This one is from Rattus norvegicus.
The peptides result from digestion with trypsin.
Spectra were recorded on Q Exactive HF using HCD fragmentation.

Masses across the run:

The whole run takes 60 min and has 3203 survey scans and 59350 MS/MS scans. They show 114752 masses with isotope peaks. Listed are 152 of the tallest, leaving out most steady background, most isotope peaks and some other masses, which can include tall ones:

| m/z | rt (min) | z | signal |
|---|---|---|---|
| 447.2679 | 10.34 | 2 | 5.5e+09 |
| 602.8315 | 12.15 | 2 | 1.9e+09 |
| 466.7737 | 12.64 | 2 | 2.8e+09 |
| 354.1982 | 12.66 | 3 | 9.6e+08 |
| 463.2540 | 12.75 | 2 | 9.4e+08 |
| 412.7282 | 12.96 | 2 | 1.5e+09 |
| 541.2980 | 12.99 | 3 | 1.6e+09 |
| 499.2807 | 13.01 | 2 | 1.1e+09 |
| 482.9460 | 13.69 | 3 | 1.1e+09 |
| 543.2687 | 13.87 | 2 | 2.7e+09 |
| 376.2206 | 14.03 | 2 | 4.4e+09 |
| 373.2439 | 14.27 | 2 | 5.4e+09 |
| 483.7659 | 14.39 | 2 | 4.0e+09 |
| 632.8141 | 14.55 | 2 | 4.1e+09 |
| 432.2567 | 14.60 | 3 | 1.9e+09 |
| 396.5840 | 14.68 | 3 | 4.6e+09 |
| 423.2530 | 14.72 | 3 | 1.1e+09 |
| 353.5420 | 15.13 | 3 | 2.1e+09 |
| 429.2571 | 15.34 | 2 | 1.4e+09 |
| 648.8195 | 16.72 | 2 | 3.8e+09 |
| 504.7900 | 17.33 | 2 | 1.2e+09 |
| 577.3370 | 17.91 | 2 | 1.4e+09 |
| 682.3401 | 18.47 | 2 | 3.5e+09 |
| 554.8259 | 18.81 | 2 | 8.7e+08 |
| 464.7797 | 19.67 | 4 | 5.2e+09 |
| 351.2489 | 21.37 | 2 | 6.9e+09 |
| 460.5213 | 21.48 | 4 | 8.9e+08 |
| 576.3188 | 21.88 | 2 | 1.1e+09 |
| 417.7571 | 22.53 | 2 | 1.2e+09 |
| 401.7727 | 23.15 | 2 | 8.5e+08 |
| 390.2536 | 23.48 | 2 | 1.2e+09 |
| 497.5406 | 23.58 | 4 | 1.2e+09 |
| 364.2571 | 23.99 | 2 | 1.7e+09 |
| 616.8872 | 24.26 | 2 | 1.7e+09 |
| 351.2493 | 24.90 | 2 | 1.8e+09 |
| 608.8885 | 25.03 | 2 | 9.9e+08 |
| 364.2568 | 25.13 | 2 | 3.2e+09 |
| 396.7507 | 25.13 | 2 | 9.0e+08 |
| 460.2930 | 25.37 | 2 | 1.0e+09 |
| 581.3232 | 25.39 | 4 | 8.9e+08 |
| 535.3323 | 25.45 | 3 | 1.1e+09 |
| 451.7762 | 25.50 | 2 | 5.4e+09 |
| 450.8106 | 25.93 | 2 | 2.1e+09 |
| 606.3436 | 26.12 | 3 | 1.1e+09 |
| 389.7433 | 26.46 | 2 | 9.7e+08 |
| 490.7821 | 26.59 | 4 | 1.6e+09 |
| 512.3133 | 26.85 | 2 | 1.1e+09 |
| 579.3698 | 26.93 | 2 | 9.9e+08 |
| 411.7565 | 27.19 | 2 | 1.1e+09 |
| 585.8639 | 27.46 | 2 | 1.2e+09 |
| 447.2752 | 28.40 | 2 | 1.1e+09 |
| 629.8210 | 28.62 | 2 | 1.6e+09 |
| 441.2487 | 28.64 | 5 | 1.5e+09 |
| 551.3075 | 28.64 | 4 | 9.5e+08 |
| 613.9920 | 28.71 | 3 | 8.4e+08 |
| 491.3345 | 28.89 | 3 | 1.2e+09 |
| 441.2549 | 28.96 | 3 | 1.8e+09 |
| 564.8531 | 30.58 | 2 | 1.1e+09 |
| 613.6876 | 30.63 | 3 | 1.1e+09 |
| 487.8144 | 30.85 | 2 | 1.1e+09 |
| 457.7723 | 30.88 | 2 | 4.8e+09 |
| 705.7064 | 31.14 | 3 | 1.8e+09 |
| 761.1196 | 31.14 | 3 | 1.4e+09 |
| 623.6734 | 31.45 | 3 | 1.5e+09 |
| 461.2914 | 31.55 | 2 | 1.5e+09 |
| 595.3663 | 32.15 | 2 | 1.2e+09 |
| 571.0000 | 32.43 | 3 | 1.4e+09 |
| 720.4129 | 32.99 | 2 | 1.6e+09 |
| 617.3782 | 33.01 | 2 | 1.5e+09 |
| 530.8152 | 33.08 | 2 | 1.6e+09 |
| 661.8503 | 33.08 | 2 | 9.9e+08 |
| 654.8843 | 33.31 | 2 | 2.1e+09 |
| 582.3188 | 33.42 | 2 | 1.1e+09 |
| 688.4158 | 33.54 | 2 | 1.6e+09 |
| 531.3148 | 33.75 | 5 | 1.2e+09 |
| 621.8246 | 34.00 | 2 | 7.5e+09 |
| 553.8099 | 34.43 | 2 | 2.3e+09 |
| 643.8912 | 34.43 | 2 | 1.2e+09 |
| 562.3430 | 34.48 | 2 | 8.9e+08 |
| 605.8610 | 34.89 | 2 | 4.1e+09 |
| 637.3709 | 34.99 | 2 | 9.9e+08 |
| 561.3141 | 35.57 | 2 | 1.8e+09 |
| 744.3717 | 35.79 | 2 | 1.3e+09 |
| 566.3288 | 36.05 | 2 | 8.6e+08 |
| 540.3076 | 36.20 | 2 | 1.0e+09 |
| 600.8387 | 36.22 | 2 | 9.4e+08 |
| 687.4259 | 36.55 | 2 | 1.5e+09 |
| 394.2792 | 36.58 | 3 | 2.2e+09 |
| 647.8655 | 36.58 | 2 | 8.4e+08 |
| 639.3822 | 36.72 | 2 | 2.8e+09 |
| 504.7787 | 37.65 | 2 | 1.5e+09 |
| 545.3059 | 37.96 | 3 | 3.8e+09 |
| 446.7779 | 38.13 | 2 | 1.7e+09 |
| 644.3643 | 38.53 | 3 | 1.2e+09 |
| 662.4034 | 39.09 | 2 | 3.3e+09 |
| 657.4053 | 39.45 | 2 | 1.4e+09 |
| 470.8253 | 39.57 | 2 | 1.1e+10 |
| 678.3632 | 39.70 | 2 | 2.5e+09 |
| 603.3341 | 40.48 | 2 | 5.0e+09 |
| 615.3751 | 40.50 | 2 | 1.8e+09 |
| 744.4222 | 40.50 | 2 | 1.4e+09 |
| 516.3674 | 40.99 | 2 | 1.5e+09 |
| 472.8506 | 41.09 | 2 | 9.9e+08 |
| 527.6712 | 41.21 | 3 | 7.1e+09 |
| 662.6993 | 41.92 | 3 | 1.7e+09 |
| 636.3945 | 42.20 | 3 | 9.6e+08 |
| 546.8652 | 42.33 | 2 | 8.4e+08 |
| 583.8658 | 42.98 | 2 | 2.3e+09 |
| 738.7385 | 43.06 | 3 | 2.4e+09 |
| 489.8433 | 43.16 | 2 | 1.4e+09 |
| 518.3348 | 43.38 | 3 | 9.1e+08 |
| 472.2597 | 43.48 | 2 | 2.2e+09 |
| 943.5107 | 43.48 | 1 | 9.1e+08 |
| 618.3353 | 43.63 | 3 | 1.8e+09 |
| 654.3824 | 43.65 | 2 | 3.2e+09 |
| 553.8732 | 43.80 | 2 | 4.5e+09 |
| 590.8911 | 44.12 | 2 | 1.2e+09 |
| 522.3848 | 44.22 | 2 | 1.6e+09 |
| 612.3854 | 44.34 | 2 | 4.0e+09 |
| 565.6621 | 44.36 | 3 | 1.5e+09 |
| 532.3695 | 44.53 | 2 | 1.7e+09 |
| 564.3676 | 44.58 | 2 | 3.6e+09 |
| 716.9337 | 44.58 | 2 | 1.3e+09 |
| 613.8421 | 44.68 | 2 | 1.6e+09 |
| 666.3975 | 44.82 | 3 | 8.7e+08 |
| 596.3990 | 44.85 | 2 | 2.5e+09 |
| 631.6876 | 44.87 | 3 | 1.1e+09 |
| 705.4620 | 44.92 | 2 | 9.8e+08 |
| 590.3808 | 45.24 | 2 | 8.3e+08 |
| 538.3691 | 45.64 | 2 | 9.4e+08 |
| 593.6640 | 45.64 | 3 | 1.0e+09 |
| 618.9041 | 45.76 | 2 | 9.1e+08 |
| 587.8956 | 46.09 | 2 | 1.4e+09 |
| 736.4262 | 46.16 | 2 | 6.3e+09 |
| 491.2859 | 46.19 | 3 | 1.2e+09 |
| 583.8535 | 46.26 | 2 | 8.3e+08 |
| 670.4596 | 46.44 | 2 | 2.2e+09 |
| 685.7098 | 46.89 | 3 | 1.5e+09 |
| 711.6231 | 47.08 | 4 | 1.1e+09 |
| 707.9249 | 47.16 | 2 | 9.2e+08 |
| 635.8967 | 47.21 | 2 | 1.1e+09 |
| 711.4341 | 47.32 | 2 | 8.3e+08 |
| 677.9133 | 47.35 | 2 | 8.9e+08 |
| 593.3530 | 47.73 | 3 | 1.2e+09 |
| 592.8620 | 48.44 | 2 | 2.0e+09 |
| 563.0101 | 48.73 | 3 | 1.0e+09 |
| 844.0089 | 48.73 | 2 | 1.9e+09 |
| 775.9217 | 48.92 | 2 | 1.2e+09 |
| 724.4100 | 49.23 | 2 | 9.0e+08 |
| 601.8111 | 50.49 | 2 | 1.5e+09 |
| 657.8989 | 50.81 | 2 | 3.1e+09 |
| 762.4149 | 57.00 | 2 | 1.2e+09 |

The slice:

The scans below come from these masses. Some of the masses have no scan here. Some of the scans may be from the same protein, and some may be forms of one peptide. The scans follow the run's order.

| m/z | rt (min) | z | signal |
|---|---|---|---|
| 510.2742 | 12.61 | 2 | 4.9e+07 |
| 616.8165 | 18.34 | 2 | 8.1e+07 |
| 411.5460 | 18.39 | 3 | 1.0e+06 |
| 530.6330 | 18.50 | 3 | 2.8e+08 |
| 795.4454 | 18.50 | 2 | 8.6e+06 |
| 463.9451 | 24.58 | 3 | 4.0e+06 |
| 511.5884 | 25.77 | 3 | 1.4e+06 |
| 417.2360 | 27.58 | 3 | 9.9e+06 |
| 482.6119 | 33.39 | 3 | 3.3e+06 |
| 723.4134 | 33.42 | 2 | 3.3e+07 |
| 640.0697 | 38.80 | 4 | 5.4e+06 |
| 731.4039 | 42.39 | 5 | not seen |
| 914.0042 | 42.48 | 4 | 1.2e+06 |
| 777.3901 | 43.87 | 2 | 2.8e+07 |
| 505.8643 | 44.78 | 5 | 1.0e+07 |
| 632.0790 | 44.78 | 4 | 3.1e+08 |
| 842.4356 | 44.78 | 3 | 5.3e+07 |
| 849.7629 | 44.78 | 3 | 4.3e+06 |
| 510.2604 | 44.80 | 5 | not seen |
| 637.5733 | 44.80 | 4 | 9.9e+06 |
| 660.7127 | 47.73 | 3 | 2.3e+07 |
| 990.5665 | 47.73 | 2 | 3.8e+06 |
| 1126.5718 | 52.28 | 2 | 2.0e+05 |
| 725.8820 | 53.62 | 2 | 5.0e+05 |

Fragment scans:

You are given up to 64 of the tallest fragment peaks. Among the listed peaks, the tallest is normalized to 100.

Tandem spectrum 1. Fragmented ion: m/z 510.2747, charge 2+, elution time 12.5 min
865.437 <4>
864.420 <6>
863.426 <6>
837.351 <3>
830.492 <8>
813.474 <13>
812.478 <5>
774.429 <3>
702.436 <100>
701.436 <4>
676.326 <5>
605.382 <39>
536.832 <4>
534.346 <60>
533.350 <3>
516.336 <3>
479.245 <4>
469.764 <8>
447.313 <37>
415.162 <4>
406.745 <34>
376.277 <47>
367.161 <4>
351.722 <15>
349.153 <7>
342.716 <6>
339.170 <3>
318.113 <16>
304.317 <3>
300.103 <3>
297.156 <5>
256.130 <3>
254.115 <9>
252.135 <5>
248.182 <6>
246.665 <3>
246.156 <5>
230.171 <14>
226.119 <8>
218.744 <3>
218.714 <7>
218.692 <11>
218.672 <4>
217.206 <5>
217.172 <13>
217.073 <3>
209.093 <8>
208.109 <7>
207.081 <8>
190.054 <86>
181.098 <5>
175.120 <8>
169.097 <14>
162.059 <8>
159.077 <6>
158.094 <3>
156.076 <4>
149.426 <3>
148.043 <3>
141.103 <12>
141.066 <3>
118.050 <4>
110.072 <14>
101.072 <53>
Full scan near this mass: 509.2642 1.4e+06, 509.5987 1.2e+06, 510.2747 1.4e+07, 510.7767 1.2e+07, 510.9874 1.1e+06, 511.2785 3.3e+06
Peak annotations:
ion	m/z
y1 +K(tmt)	376.277
y2 +A	447.313
y3 +S	534.346
y4 +A	605.382
y5 +P	702.436
y5++	351.722
y6 +Q	830.492
b1 +(ac)-M(ox)	190.054
b2 +Q	318.113
b3 +P	415.162
y3-H2O	516.336
y5-H2O++	342.716
y6-H2O	812.478
y6-NH3	813.474
y6-H2O++	406.745
b2-CH4SO	254.115
b2-H2O	300.103
a1	162.059
int(AS-H2O)	141.066
int(PA-CO)	141.103
int(AS)	159.077
int(PA)	169.097
int(QP)	226.119
int(PAS)	256.130
int(QPA)	297.156
immonium Q	101.072
whole tag	230.171
Top hit: (ac)-M(ox)QPASAK(tmt) (very high)

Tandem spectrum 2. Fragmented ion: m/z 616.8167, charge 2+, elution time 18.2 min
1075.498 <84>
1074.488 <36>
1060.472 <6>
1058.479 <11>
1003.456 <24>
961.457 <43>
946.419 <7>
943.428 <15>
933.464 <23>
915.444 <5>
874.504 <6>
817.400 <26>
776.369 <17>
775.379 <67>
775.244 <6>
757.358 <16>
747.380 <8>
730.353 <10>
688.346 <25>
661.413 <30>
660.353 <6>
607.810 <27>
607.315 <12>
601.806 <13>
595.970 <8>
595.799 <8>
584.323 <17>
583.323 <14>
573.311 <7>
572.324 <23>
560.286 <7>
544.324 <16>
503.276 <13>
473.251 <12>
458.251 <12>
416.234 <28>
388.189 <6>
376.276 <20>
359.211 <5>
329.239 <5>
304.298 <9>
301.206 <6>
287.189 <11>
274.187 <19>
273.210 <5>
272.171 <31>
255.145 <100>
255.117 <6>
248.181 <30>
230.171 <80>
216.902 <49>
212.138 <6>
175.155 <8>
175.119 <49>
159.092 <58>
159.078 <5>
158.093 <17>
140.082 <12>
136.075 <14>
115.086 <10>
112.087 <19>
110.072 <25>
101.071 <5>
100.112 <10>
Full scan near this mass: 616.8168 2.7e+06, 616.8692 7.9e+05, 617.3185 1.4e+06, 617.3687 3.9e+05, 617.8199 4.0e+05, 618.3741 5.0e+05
Peak annotations:
ion	m/z
y1 +R	175.119
y2 +P	272.171
y3 +W	458.251
y6 +GQS	730.353
y7 +S	817.400
b1 +(tmt)-G	287.189
b2 +E	416.234
b4 +SG	560.286
b5 +Q	688.346
b6 +S	775.379
b7 +W	961.457
y1-NH3	158.093
y2-NH3	255.145
b6-H2O	757.358
a5	660.353
a6	747.380
a7	933.464
prec-H2O++	607.810
immonium Q	101.071
immonium R-NH3	112.087
immonium W	159.092
whole tag	230.171
Top hit: (tmt)-GESGQSWPR (very high)

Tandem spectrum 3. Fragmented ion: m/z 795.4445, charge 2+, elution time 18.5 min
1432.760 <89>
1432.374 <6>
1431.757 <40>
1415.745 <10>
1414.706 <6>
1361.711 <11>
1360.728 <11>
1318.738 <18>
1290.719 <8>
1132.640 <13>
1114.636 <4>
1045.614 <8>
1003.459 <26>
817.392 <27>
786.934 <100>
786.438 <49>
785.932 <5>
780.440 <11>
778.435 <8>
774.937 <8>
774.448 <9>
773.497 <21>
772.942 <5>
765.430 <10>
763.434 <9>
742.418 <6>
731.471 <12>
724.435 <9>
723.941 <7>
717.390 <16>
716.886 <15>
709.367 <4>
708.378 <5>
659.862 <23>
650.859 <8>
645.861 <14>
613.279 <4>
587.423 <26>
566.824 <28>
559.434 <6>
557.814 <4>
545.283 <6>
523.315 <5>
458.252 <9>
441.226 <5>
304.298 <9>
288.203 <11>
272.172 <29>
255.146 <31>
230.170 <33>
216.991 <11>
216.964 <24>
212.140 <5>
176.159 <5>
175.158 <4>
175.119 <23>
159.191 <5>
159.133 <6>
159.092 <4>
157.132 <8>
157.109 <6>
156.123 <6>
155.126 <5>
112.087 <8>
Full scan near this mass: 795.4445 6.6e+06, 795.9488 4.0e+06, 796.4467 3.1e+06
Against scan 2, the neutral mass is about 357.26 Da heavier. Shared peaks include that scan's y1, y2, y3 and y7. Shifted by that mass: scan 2's b2 to 773.497 (b3 here), b5 to 1045.614 (b6 here), b6 to 1132.640 (b7 here), b7 to 1318.738 (b8 here).
Peak annotations:
ion	m/z
y1 +R	175.119
y2 +P	272.172
y3 +W	458.252
y4 +S	545.283
y7 +SGQ	817.392
y9 +GE	1003.459
b1 +(tmt)-K(tmt)	587.423
b3 +GE	773.497
b6 +SGQ	1045.614
b6++	523.315
b7 +S	1132.640
b7++	566.824
b8 +W	1318.738
b8++	659.862
b9 +P	1415.745
b9++	708.378
y1-H2O	157.109
y2-NH3	255.146
y3-NH3	441.226
b7-H2O	1114.636
b7-H2O++	557.814
b8-H2O++	650.859
a1	559.434
a8	1290.719
prec-H2O++	786.438
prec-NH3++	786.934
immonium R-NH3	112.087
immonium W	159.092
whole tag	230.170
Top hit: (tmt)-K(tmt)GESGQSWPR (very high)

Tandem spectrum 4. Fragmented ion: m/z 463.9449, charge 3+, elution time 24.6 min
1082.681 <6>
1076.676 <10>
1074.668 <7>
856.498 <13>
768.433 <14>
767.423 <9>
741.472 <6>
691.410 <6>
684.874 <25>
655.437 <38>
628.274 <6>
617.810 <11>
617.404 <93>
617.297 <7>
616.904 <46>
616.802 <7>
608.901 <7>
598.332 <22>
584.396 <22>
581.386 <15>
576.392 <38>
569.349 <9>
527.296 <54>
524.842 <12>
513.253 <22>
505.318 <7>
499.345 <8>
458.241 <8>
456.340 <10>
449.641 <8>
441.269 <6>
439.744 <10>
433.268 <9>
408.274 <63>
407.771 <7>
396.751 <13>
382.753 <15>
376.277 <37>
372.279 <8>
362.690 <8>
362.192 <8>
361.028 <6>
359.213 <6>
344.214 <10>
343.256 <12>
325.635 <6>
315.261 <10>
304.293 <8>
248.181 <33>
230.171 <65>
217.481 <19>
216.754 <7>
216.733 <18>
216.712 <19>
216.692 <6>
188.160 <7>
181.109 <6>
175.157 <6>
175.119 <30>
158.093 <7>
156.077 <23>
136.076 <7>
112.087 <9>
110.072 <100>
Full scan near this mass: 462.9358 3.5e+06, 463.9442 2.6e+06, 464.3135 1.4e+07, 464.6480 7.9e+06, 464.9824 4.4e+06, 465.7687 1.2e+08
Peak annotations:
ion	m/z
y1 +R	175.119
y5	527.296
y6 +A	598.332
b1 +(tmt)-L	343.256
b2 +L	456.340
b3 +Q	584.396
b4 +A	655.437
b5++ +H	396.751
y1-NH3	158.093
a1	315.261
immonium H	110.072
immonium R-NH3	112.087
whole tag	230.171
Top hit: (tmt)-LLQAHAPSAPR (very high)

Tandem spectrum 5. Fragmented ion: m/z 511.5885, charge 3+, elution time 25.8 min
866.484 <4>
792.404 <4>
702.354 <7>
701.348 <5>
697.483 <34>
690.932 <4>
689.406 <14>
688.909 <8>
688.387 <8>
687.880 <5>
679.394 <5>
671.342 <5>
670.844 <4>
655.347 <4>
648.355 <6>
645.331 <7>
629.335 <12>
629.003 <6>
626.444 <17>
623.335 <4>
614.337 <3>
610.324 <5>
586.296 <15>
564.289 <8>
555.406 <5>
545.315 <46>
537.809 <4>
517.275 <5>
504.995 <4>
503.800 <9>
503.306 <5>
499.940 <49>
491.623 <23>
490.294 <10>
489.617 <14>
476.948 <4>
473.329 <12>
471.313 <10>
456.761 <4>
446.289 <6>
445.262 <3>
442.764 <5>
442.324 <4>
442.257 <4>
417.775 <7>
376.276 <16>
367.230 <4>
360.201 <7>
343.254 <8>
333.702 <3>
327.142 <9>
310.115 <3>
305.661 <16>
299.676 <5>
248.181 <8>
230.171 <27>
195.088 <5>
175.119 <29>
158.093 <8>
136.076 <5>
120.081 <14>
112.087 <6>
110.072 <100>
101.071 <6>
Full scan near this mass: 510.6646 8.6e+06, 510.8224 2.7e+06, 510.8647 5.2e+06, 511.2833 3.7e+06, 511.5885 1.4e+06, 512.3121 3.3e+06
Peak annotations:
ion	m/z
y1 +R	175.119
y4 +DLN	517.275
y5 +Q	645.331
y6 +F	792.404
b1 +(tmt)-H	367.230
b3 +QD	610.324
b3++	305.661
y1-NH3	158.093
immonium Q	101.071
immonium H	110.072
immonium R-NH3	112.087
immonium F	120.081
whole tag	230.171
Top hit: (tmt)-HQDMFQDLNR (very high)

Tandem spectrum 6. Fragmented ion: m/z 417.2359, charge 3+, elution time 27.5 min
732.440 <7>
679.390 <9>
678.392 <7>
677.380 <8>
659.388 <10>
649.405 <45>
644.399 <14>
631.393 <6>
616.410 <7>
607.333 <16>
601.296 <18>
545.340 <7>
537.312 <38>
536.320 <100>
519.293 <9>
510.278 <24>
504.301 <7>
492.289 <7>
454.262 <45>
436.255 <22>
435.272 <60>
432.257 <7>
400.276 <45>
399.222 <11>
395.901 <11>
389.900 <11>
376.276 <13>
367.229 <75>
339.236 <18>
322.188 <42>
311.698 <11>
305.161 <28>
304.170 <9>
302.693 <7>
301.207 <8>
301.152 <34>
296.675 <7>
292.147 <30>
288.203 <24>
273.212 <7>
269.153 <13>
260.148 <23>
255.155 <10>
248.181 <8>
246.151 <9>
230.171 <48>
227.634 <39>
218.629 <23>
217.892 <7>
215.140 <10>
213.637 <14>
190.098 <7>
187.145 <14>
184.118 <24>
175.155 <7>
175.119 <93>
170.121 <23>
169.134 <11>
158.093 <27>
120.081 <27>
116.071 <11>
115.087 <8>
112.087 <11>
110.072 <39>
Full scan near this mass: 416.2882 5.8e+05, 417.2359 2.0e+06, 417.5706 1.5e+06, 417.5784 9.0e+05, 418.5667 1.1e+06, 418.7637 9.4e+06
Peak annotations:
ion	m/z
y1 +R	175.119
y2 +F	322.188
y3 +I	435.272
y4 +T	536.320
y5 +L	649.405
b1 +(tmt)-H	367.229
b1++	184.118
b2 +S	454.262
b2++	227.634
b3 +M(ox)	601.296
b3++	301.152
y1-NH3	158.093
y2-NH3	305.161
y4-NH3	519.293
y4-NH3++	260.148
y5-H2O	631.393
y6-CH4SO	732.440
b2-H2O	436.255
b2-H2O++	218.629
b3-H2O++	292.147
a1	339.236
prec-CH4SO+++	395.901
int(LT-CO)	187.145
int(LT)	215.140
immonium H	110.072
immonium R-NH3	112.087
immonium F	120.081
whole tag	230.171
Top hit: (tmt)-HSM(ox)LTIFR (very high)

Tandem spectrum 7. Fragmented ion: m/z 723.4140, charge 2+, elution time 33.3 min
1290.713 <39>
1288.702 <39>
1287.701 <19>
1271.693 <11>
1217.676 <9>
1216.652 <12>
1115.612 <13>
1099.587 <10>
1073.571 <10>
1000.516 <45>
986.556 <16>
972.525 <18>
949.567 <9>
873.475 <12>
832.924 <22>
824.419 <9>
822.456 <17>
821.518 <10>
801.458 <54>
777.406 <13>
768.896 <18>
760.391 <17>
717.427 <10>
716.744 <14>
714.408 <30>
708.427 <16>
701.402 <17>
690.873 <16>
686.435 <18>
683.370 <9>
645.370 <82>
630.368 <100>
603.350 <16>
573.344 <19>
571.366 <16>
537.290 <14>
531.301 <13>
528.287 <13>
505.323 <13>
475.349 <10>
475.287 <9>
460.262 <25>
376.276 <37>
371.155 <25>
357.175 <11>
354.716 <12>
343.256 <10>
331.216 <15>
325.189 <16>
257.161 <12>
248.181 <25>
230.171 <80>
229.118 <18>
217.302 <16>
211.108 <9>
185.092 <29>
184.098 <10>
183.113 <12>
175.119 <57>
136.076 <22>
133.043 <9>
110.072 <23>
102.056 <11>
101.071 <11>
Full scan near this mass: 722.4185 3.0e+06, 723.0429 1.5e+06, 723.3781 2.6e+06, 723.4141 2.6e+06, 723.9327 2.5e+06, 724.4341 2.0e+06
Peak annotations:
ion	m/z
y1 +R	175.119
y6	645.370
y7 +D	760.391
y8 +I	873.475
y9 +L	986.556
y10 +E	1115.612
b1 +(tmt)-T	331.216
b2 +E	460.262
b3 +L	573.344
b4 +I	686.435
b5 +D	801.458
b7 +GN	972.525
b8 +T	1073.571
b10 +VV	1271.693
y2-NH3	257.161
prec-H2O++	714.408
immonium E	102.056
whole tag	230.171
Top hit: (tmt)-TELIDGNTVVR (very high)

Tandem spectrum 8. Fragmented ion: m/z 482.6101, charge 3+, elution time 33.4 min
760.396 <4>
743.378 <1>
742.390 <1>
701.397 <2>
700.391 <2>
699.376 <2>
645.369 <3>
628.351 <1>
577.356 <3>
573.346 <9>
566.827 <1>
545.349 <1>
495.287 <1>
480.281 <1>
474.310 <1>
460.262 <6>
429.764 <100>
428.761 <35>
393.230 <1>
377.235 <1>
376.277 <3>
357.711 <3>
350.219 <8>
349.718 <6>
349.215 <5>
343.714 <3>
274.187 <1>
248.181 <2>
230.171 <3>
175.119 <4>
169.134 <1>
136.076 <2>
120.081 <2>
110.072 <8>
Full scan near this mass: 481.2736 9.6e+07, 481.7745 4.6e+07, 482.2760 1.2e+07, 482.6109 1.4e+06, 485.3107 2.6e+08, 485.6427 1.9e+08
Same neutral mass as scan 7, in a different charge state and at about the same time. The peaks in common include that scan's b2, b3, y1, y6 and y7.
Peak annotations:
ion	m/z
y1 +R	175.119
y2 +V	274.187
y6	645.369
y7 +D	760.396
b2 +(tmt)-TE	460.262
b3 +L	573.346
y7-H2O	742.390
a3	545.349
whole tag	230.171
Top hit: (tmt)-TELIDGNTVVR (high)

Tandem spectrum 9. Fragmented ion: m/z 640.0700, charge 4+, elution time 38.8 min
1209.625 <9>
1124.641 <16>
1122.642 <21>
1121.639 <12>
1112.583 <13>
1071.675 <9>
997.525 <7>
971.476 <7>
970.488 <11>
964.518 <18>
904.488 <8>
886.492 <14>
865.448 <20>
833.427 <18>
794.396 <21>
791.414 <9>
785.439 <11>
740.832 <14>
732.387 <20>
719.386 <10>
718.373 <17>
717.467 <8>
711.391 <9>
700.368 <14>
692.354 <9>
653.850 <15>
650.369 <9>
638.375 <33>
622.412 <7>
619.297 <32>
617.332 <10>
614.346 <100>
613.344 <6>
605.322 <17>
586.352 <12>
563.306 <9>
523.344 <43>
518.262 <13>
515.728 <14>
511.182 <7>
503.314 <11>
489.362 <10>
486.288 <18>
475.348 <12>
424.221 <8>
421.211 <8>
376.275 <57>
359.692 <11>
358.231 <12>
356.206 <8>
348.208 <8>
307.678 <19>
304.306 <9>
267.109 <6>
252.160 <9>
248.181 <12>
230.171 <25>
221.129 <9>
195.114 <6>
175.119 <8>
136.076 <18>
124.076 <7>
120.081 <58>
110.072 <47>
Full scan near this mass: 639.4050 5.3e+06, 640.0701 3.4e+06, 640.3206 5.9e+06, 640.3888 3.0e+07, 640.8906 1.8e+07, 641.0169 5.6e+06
Peak annotations:
ion	m/z
y1 +R	175.119
y5	619.297
y6 +L	732.387
y7 +T	833.427
y8 +H	970.488
y12++	740.832
b1 +(tmt)-Q	358.231
b2 +C(cam)	518.262
b3 +V	617.332
b4 +T	718.373
b5 +F	865.448
b6 +V	964.518
b11++	794.396
b4-H2O	700.368
int(HEED)	511.182
immonium H	110.072
immonium F	120.081
whole tag	230.171
Top hit: (tmt)-QC(cam)VTFVLHEEDHTLGNC(cam)LR (very high)
Probably mixed in: (tmt)-QQQPPPETFDFK(tmt) (3+, m/z 640.68): y1 376.275, b2 486.288, y2 523.344, b3 614.346, y3 638.375, y4 785.439, y5 886.492, y7 1112.583

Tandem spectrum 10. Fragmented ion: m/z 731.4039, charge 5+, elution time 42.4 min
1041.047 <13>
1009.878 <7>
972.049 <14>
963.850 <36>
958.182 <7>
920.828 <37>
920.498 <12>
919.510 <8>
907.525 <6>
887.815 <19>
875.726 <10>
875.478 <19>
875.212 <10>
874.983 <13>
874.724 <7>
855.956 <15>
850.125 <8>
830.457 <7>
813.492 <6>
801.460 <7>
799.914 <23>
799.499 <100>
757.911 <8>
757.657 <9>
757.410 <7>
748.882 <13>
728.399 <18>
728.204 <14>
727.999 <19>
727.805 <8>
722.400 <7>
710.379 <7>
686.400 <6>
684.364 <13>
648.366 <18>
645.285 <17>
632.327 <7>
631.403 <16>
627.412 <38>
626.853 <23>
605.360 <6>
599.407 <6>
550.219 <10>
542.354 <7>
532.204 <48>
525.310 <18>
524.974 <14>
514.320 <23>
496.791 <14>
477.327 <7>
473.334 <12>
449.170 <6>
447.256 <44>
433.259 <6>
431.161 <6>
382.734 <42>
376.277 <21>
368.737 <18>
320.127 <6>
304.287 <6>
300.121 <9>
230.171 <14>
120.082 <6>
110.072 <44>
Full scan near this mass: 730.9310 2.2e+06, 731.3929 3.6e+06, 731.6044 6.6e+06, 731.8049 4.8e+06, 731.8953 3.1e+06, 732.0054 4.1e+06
Peak annotations:
ion	m/z
y1 +K(tmt)	376.277
y2 +T	477.327
y6++	626.853
y7++ +D	684.364
y8++ +E	748.882
y10++ +LT	855.956
y13++ +QLE	1041.047
y17+++	850.125
y18+++ +L	887.815
y19+++ +V	920.828
y20+++ +E	963.850
b3 +(tmt)-VGQ	514.320
b4 +L	627.412
b5++ +H	382.734
b6++ +E	447.256
b7++ +V	496.791
b12+++	524.974
b14++ +QL	907.525
b14+++	605.360
b15++ +E	972.049
b15+++	648.366
a4	599.407
prec-H2O^5	727.805
prec-NH3^5	727.999
immonium H	110.072
whole tag	230.171
b12+++ isotope	525.310
prec-NH3^5 isotope	728.204
prec-NH3^5 2nd isotope	728.399
Top hit: (tmt)-VGQLHEVLVRPDQLELTEDC(cam)K(tmt)EETK(tmt) (very high)

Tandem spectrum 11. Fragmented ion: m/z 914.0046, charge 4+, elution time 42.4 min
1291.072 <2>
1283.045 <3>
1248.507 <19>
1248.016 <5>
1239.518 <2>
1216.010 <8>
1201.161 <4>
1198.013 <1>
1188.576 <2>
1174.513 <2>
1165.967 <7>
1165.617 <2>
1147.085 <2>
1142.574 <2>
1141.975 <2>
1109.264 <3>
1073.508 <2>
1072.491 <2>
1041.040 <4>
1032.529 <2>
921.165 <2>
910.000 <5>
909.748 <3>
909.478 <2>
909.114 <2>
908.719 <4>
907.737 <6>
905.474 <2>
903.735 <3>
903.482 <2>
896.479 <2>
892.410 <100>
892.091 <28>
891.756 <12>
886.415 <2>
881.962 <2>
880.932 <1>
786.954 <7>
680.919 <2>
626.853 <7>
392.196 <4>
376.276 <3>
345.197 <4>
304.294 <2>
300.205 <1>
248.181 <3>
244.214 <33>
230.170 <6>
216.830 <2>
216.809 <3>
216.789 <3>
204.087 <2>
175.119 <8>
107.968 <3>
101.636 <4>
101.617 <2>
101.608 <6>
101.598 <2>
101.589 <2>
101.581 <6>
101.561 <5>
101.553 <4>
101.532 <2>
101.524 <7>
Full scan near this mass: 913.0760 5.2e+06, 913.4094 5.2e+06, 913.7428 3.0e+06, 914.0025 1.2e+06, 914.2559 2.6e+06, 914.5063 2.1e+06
Same neutral mass as scan 10, in a different charge state and at about the same time. The peaks in common include that scan's y1, y6++ and y13++.
Peak annotations:
ion	m/z
y1 +K(tmt)	376.276
y6++	626.853
y13++	1041.040
y15++ +PD	1147.085
b10++	680.919
b12++ +PD	786.954
b19++	1201.161
y13-NH3++	1032.529
prec-NH3++++	909.748
whole tag	230.170
prec-NH3++++ isotope	910.000
Top hit: (tmt)-VGQLHEVLVRPDQLELTEDC(cam)K(tmt)EETK(tmt) (low)

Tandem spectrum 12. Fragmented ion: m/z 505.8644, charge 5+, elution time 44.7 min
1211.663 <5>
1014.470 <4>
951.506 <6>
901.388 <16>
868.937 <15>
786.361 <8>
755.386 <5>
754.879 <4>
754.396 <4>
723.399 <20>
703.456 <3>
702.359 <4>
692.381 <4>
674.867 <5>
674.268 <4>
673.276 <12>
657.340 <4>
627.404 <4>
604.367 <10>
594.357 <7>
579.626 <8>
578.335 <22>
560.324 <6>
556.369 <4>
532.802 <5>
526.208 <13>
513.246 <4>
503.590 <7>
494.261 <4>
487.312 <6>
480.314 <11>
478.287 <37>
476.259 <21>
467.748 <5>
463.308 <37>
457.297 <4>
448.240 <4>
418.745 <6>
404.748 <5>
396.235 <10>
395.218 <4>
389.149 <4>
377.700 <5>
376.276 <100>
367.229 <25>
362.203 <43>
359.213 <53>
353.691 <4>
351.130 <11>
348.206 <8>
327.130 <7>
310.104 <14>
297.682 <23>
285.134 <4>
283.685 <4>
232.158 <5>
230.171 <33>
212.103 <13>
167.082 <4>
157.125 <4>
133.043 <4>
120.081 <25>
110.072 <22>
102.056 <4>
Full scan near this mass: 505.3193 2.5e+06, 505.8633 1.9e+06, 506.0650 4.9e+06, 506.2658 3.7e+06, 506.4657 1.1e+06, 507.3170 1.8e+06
Peak annotations:
ion	m/z
y1 +K(tmt)	376.276
y2 +S	463.308
y2++	232.158
y3 +D	578.335
y4 +N	692.381
y5++ +P	395.218
b1 +(tmt)-H	367.229
b2 +L	480.314
b3 +N	594.357
b3++	297.682
b4 +E	723.399
b4++	362.203
b5++ +I	418.745
b6 +D	951.506
b6++	476.259
b7++ +L	532.802
b8 +F	1211.663
b9++ +H	674.867
b10++ +C(cam)	754.879
b10+++	503.590
b12++ +ID	868.937
b12+++	579.626
y3-H2O	560.324
b4-NH3++	353.691
b6-NH3++	467.748
int(PN)	212.103
int(FH)	285.134
int(DPN)	327.130
int(C(cam)ID)	389.149
int(DLFH)	513.246
int(HC(cam)ID)	526.208
immonium E	102.056
immonium H	110.072
immonium F	120.081
immonium C(cam)	133.043
whole tag	230.171
b10++ isotope	755.386
Top hit: (tmt)-HLNEIDLFHC(cam)IDPNDSK(tmt) (very high)

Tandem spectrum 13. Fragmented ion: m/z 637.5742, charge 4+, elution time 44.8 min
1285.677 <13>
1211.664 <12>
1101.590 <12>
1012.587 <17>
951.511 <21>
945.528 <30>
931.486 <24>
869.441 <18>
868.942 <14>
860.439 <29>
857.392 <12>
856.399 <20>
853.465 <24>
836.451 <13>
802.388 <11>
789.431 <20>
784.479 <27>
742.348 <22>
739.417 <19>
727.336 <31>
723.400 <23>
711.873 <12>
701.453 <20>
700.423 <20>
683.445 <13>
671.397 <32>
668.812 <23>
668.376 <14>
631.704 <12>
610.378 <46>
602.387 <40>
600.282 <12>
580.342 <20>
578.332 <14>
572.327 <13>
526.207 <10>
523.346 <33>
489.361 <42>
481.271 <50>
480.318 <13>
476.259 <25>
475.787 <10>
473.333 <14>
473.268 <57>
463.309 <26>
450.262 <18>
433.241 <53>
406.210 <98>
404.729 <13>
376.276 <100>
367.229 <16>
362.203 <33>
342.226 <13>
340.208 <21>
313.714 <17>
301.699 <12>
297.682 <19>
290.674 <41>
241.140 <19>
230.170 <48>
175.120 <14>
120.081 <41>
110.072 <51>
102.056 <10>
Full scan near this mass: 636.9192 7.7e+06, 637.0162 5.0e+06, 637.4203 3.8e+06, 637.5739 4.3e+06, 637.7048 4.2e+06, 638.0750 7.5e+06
Relative to scan 12, this peptide measures about 21.98 Da heavier. Recurring here: that scan's b4, b4++, b6, b6++, b8, y1, y2 and y3.
Peak annotations:
ion	m/z
y1 +K(tmt)	376.276
y2 +S	463.309
y3 +D	578.332
y5 +PN	789.431
y8++ +C(cam)ID(na)	600.282
y9++ +H	668.812
y10++ +F	742.348
y12++ +DL	856.399
b1 +(tmt)-H	367.229
b2 +L	480.318
b3++ +N	297.682
b4 +E	723.400
b4++	362.203
b6 +ID	951.511
b6++	476.259
b8 +LF	1211.664
immonium E	102.056
immonium H	110.072
immonium F	120.081
whole tag	230.170
Top hit: (tmt)-HLNEIDLFHC(cam)IDPNDSK(tmt) and a sodium ion in place of a proton (+21.982 Da), position not fixed by the fragments (high)

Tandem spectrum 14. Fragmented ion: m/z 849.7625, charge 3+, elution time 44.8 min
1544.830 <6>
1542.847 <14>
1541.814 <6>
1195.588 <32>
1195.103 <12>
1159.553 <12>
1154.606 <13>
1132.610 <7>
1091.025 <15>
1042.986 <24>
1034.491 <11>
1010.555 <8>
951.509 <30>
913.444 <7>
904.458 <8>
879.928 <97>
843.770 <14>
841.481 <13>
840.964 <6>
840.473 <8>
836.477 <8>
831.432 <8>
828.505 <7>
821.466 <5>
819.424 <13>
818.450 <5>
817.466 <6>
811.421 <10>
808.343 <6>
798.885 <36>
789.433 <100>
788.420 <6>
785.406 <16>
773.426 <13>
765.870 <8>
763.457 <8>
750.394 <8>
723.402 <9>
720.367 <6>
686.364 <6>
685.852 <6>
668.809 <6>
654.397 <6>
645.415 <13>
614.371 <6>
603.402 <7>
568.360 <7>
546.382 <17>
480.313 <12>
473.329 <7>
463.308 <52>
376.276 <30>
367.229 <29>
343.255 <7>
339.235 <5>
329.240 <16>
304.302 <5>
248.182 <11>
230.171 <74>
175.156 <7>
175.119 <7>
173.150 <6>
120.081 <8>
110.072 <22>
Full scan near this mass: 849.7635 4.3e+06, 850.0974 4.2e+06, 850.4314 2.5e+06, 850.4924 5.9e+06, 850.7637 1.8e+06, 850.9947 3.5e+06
Peak annotations: none made
Top hit: not identified

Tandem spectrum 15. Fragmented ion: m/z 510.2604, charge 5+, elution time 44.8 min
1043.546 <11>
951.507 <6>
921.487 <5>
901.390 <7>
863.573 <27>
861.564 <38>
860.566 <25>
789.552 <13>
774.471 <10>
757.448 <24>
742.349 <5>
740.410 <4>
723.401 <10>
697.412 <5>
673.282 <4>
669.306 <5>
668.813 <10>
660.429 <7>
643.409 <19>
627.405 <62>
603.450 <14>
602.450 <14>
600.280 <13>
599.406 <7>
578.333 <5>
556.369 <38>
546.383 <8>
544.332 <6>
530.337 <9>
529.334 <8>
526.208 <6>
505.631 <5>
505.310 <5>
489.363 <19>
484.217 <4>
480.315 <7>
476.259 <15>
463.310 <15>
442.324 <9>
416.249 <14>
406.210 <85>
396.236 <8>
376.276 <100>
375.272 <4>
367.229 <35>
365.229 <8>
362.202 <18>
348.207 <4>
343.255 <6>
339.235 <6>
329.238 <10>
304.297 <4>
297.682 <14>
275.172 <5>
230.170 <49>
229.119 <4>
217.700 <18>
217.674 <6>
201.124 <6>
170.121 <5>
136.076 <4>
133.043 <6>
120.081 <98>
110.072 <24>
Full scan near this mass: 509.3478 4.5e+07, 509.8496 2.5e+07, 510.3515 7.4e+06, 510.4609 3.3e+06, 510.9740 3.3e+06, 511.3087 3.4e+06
The same neutral mass as scan 13, at another charge and at about the same time. A modification may sit on another residue here, which would move the fragments between the two sites. The peaks in common include scan 13's b4++, b6, b6++, y1, y2, y8++, y9++ and y10++.
Peak annotations:
ion	m/z
y1 +K(tmt)	376.276
y2 +S	463.310
y5++ +PND(na)	406.210
y8++ +C(cam)ID	600.280
y9++ +H	668.813
y10++ +F	742.349
b1 +(tmt)-H	367.229
b2 +L	480.315
b3++ +N	297.682
b4 +E	723.401
b4++	362.202
b6 +ID	951.507
b6++	476.259
a1	339.235
int(ID-CO)	201.124
int(ID)	229.119
int(HC(cam)ID)	526.208
immonium H	110.072
immonium F	120.081
immonium C(cam)	133.043
whole tag	230.170
Top hit: (tmt)-HLNEIDLFHC(cam)IDPNDSK(tmt) and a sodium ion in place of a proton (+21.982 Da), position not fixed by the fragments (high)

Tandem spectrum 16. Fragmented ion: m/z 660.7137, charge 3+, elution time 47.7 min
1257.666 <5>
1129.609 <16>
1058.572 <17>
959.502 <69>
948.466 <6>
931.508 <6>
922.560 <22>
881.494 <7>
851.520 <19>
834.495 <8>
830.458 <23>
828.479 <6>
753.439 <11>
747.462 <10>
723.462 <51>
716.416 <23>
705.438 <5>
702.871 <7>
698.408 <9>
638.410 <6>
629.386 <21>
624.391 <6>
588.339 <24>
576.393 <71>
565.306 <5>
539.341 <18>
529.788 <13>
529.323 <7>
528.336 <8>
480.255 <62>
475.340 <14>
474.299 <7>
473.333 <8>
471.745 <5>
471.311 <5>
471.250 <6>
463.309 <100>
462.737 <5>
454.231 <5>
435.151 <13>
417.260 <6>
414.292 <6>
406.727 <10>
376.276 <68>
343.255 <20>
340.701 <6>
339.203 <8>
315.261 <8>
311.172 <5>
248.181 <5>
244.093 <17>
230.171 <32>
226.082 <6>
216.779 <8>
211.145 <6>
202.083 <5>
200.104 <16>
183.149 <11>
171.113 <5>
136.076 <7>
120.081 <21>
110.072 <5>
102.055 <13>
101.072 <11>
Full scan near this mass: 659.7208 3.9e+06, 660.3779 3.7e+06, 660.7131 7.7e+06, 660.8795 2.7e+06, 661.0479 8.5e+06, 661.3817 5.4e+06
Peak annotations:
ion	m/z
y1 +K(tmt)	376.276
y2 +S	463.309
y3 +L	576.393
y4 +F	723.462
y5 +Q	851.520
y6 +A	922.560
b1 +(tmt)-I	343.255
b2 +A	414.292
b3 +G	471.311
b4 +G	528.336
b5 +T	629.386
b6 +S	716.416
b7 +N	830.458
b8 +E	959.502
b9 +V	1058.572
b10 +A	1129.609
b11 +Q	1257.666
y5-NH3	834.495
y5-H2O++	417.260
b6-H2O	698.408
a1	315.261
a8	931.508
int(VA)	171.113
int(AQ)	200.104
int(SN)	202.083
int(NE-H2O)	226.082
int(NE)	244.093
immonium Q	101.072
immonium E	102.055
immonium F	120.081
whole tag	230.171
Top hit: (tmt)-IAGGTSNEVAQFLSK(tmt) (very high)

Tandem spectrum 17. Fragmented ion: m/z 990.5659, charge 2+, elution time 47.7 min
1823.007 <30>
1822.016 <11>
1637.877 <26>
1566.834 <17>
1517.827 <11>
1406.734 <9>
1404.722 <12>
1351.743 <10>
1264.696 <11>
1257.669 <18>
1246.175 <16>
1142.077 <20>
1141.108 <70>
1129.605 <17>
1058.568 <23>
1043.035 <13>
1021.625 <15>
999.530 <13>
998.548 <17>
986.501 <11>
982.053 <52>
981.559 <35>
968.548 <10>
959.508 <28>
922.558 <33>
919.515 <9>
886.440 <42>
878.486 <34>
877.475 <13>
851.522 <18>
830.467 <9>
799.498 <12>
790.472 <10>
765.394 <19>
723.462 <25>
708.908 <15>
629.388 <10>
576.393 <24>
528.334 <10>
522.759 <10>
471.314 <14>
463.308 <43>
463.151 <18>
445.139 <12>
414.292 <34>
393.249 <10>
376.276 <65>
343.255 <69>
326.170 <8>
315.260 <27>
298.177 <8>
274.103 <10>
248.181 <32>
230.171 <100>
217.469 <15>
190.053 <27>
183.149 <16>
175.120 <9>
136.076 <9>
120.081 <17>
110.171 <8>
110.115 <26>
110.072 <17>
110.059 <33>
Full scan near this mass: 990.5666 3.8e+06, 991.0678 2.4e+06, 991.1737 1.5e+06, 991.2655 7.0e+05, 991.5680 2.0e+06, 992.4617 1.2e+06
Same neutral mass as scan 16, in a different charge state and at about the same time. Shared peaks include scan 16's b10, b11, y1, y2, y3, y4, y5 and y6.
Peak annotations:
ion	m/z
y1 +K(tmt)	376.276
y2 +S	463.308
y3 +L	576.393
y4 +F	723.462
y5 +Q	851.522
y6 +A	922.558
y7 +V	1021.625
y10 +SNE	1351.743
y13 +GGT	1566.834
y14 +A	1637.877
b1 +(tmt)-I	343.255
b2 +A	414.292
b3 +G	471.314
b4 +G	528.334
b5 +T	629.388
b8 +SNE	959.508
b9 +V	1058.568
b10 +A	1129.605
b11 +Q	1257.669
b12 +F	1404.722
b13 +L	1517.827
a1	315.260
prec-H2O++	981.559
prec-NH3++	982.053
immonium F	120.081
whole tag	230.171
Top hit: (tmt)-IAGGTSNEVAQFLSK(tmt) (very high)

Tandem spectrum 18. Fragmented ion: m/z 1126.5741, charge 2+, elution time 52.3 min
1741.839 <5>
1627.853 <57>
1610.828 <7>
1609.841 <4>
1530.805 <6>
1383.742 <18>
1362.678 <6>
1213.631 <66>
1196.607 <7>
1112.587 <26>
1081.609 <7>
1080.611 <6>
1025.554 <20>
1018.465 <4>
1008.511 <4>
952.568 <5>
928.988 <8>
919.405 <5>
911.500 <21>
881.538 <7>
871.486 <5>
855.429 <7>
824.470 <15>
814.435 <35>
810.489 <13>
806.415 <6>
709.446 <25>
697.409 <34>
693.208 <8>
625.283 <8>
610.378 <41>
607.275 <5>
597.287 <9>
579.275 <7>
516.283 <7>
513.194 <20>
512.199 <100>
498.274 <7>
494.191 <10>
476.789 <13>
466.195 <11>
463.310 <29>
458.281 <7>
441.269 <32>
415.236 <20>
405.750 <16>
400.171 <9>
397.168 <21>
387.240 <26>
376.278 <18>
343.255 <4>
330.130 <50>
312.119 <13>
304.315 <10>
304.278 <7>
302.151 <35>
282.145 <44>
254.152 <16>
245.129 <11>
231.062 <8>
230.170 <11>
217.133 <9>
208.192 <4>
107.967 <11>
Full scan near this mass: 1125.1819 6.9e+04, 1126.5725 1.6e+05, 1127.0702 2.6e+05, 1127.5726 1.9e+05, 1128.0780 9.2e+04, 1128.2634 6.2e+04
Peak annotations: none made
Top hit: no peptide assigned

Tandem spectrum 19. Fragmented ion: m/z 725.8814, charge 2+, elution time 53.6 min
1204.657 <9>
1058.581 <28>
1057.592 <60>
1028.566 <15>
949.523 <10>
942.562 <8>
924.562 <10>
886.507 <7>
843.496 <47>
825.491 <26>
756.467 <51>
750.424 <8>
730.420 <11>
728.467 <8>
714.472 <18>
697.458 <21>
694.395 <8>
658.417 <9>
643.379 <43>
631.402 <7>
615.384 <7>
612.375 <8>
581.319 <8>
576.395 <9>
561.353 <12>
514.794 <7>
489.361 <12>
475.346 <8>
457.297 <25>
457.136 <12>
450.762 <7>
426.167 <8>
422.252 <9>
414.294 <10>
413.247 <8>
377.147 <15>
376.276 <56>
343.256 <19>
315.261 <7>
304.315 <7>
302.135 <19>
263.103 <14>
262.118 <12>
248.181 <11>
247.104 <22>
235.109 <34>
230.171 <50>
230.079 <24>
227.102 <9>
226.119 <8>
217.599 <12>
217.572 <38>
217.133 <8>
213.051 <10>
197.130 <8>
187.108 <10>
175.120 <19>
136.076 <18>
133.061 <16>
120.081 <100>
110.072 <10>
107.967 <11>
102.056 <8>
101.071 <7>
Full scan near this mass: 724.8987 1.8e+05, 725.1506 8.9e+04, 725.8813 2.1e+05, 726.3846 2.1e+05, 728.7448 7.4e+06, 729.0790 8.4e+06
Peak annotations:
ion	m/z
y1 +N	133.061
y2 +N	247.104
b1 +(tmt)-L	343.256
b2 +N	457.297
b3 +W	643.379
b4 +L	756.467
b5 +S	843.496
b6 +V	942.562
b7 +D	1057.592
b8 +F	1204.657
y2-NH3	230.079
y3-NH3	377.147
b5-H2O	825.491
a1	315.261
a3	615.384
a4	728.467
int(SV)	187.108
int(DF-CO)	235.109
int(FN)	262.118
int(DF)	263.103
int(SVD)	302.135
immonium F	120.081
whole tag	230.171
Top hit: (tmt)-LNWLSVDFNN (very high)

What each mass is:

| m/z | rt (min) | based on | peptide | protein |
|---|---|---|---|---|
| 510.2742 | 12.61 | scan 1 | (ac)-M(ox)QPASAK(tmt) | Ptges3 |
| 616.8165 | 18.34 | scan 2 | (tmt)-GESGQSWPR | Ptges3 |
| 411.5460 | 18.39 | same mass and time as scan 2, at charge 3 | (tmt)-GESGQSWPR | Ptges3 |
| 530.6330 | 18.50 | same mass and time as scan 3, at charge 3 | (tmt)-K(tmt)GESGQSWPR | Ptges3 |
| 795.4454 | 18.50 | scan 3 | (tmt)-K(tmt)GESGQSWPR | Ptges3 |
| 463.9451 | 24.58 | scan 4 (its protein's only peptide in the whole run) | (tmt)-LLQAHAPSAPR | Tdp1 (rests on one peptide) |
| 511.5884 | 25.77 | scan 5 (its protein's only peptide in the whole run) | (tmt)-HQDMFQDLNR | Adgrb1 (rests on one peptide) |
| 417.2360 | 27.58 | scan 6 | (tmt)-HSM(ox)LTIFR | Agpat1 |
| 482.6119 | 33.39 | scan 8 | (tmt)-TELIDGNTVVR | Esrp1 |
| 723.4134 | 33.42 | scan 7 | (tmt)-TELIDGNTVVR | Esrp1 |
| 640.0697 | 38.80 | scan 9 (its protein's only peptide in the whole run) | (tmt)-QC(cam)VTFVLHEEDHTLGNC(cam)LR | Polr1d (rests on one peptide) |
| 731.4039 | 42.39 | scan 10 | (tmt)-VGQLHEVLVRPDQLELTEDC(cam)K(tmt)EETK(tmt) | Esrp1 |
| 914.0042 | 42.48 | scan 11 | (tmt)-VGQLHEVLVRPDQLELTEDC(cam)K(tmt)EETK(tmt) (uncertain) | Esrp1, if the peptide is right |
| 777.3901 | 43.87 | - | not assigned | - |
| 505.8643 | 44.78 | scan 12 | (tmt)-HLNEIDLFHC(cam)IDPNDSK(tmt) | Ptges3 |
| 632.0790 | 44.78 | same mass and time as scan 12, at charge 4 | (tmt)-HLNEIDLFHC(cam)IDPNDSK(tmt) | Ptges3 |
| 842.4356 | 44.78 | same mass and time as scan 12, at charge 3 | (tmt)-HLNEIDLFHC(cam)IDPNDSK(tmt) | Ptges3 |
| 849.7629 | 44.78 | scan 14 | not assigned | - |
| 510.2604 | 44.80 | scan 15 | (tmt)-HLNEIDLFHC(cam)IDPNDSK(tmt) with a sodium ion in place of a proton (+21.982 Da); the site is not settled | Ptges3 |
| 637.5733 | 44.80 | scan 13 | (tmt)-HLNEIDLFHC(cam)IDPNDSK(tmt) with a sodium ion in place of a proton (+21.982 Da); the site is not settled | Ptges3 |
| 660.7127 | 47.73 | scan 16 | (tmt)-IAGGTSNEVAQFLSK(tmt) | Esrp1 |
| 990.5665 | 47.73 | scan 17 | (tmt)-IAGGTSNEVAQFLSK(tmt) | Esrp1 |
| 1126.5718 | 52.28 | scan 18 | not assigned | - |
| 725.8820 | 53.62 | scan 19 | (tmt)-LNWLSVDFNN | Ptges3 |

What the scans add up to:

- Scans 1, 2, 3, 12, 13, 15 and 19: 5 peptides of Prostaglandin E synthase 3 (Ptges3, P83868). These scans cover residues 1-7, 49-65, 79-88 and 96-105 of its 160 residues.
- Scans 7, 8, 10, 16 and 17: 3 peptides of Epithelial splicing regulatory protein 1 (Esrp1, B2RYD2). These scans cover residues 45-69, 218-228 and 308-322 of its 677 residues. Scan 11 may belong here too.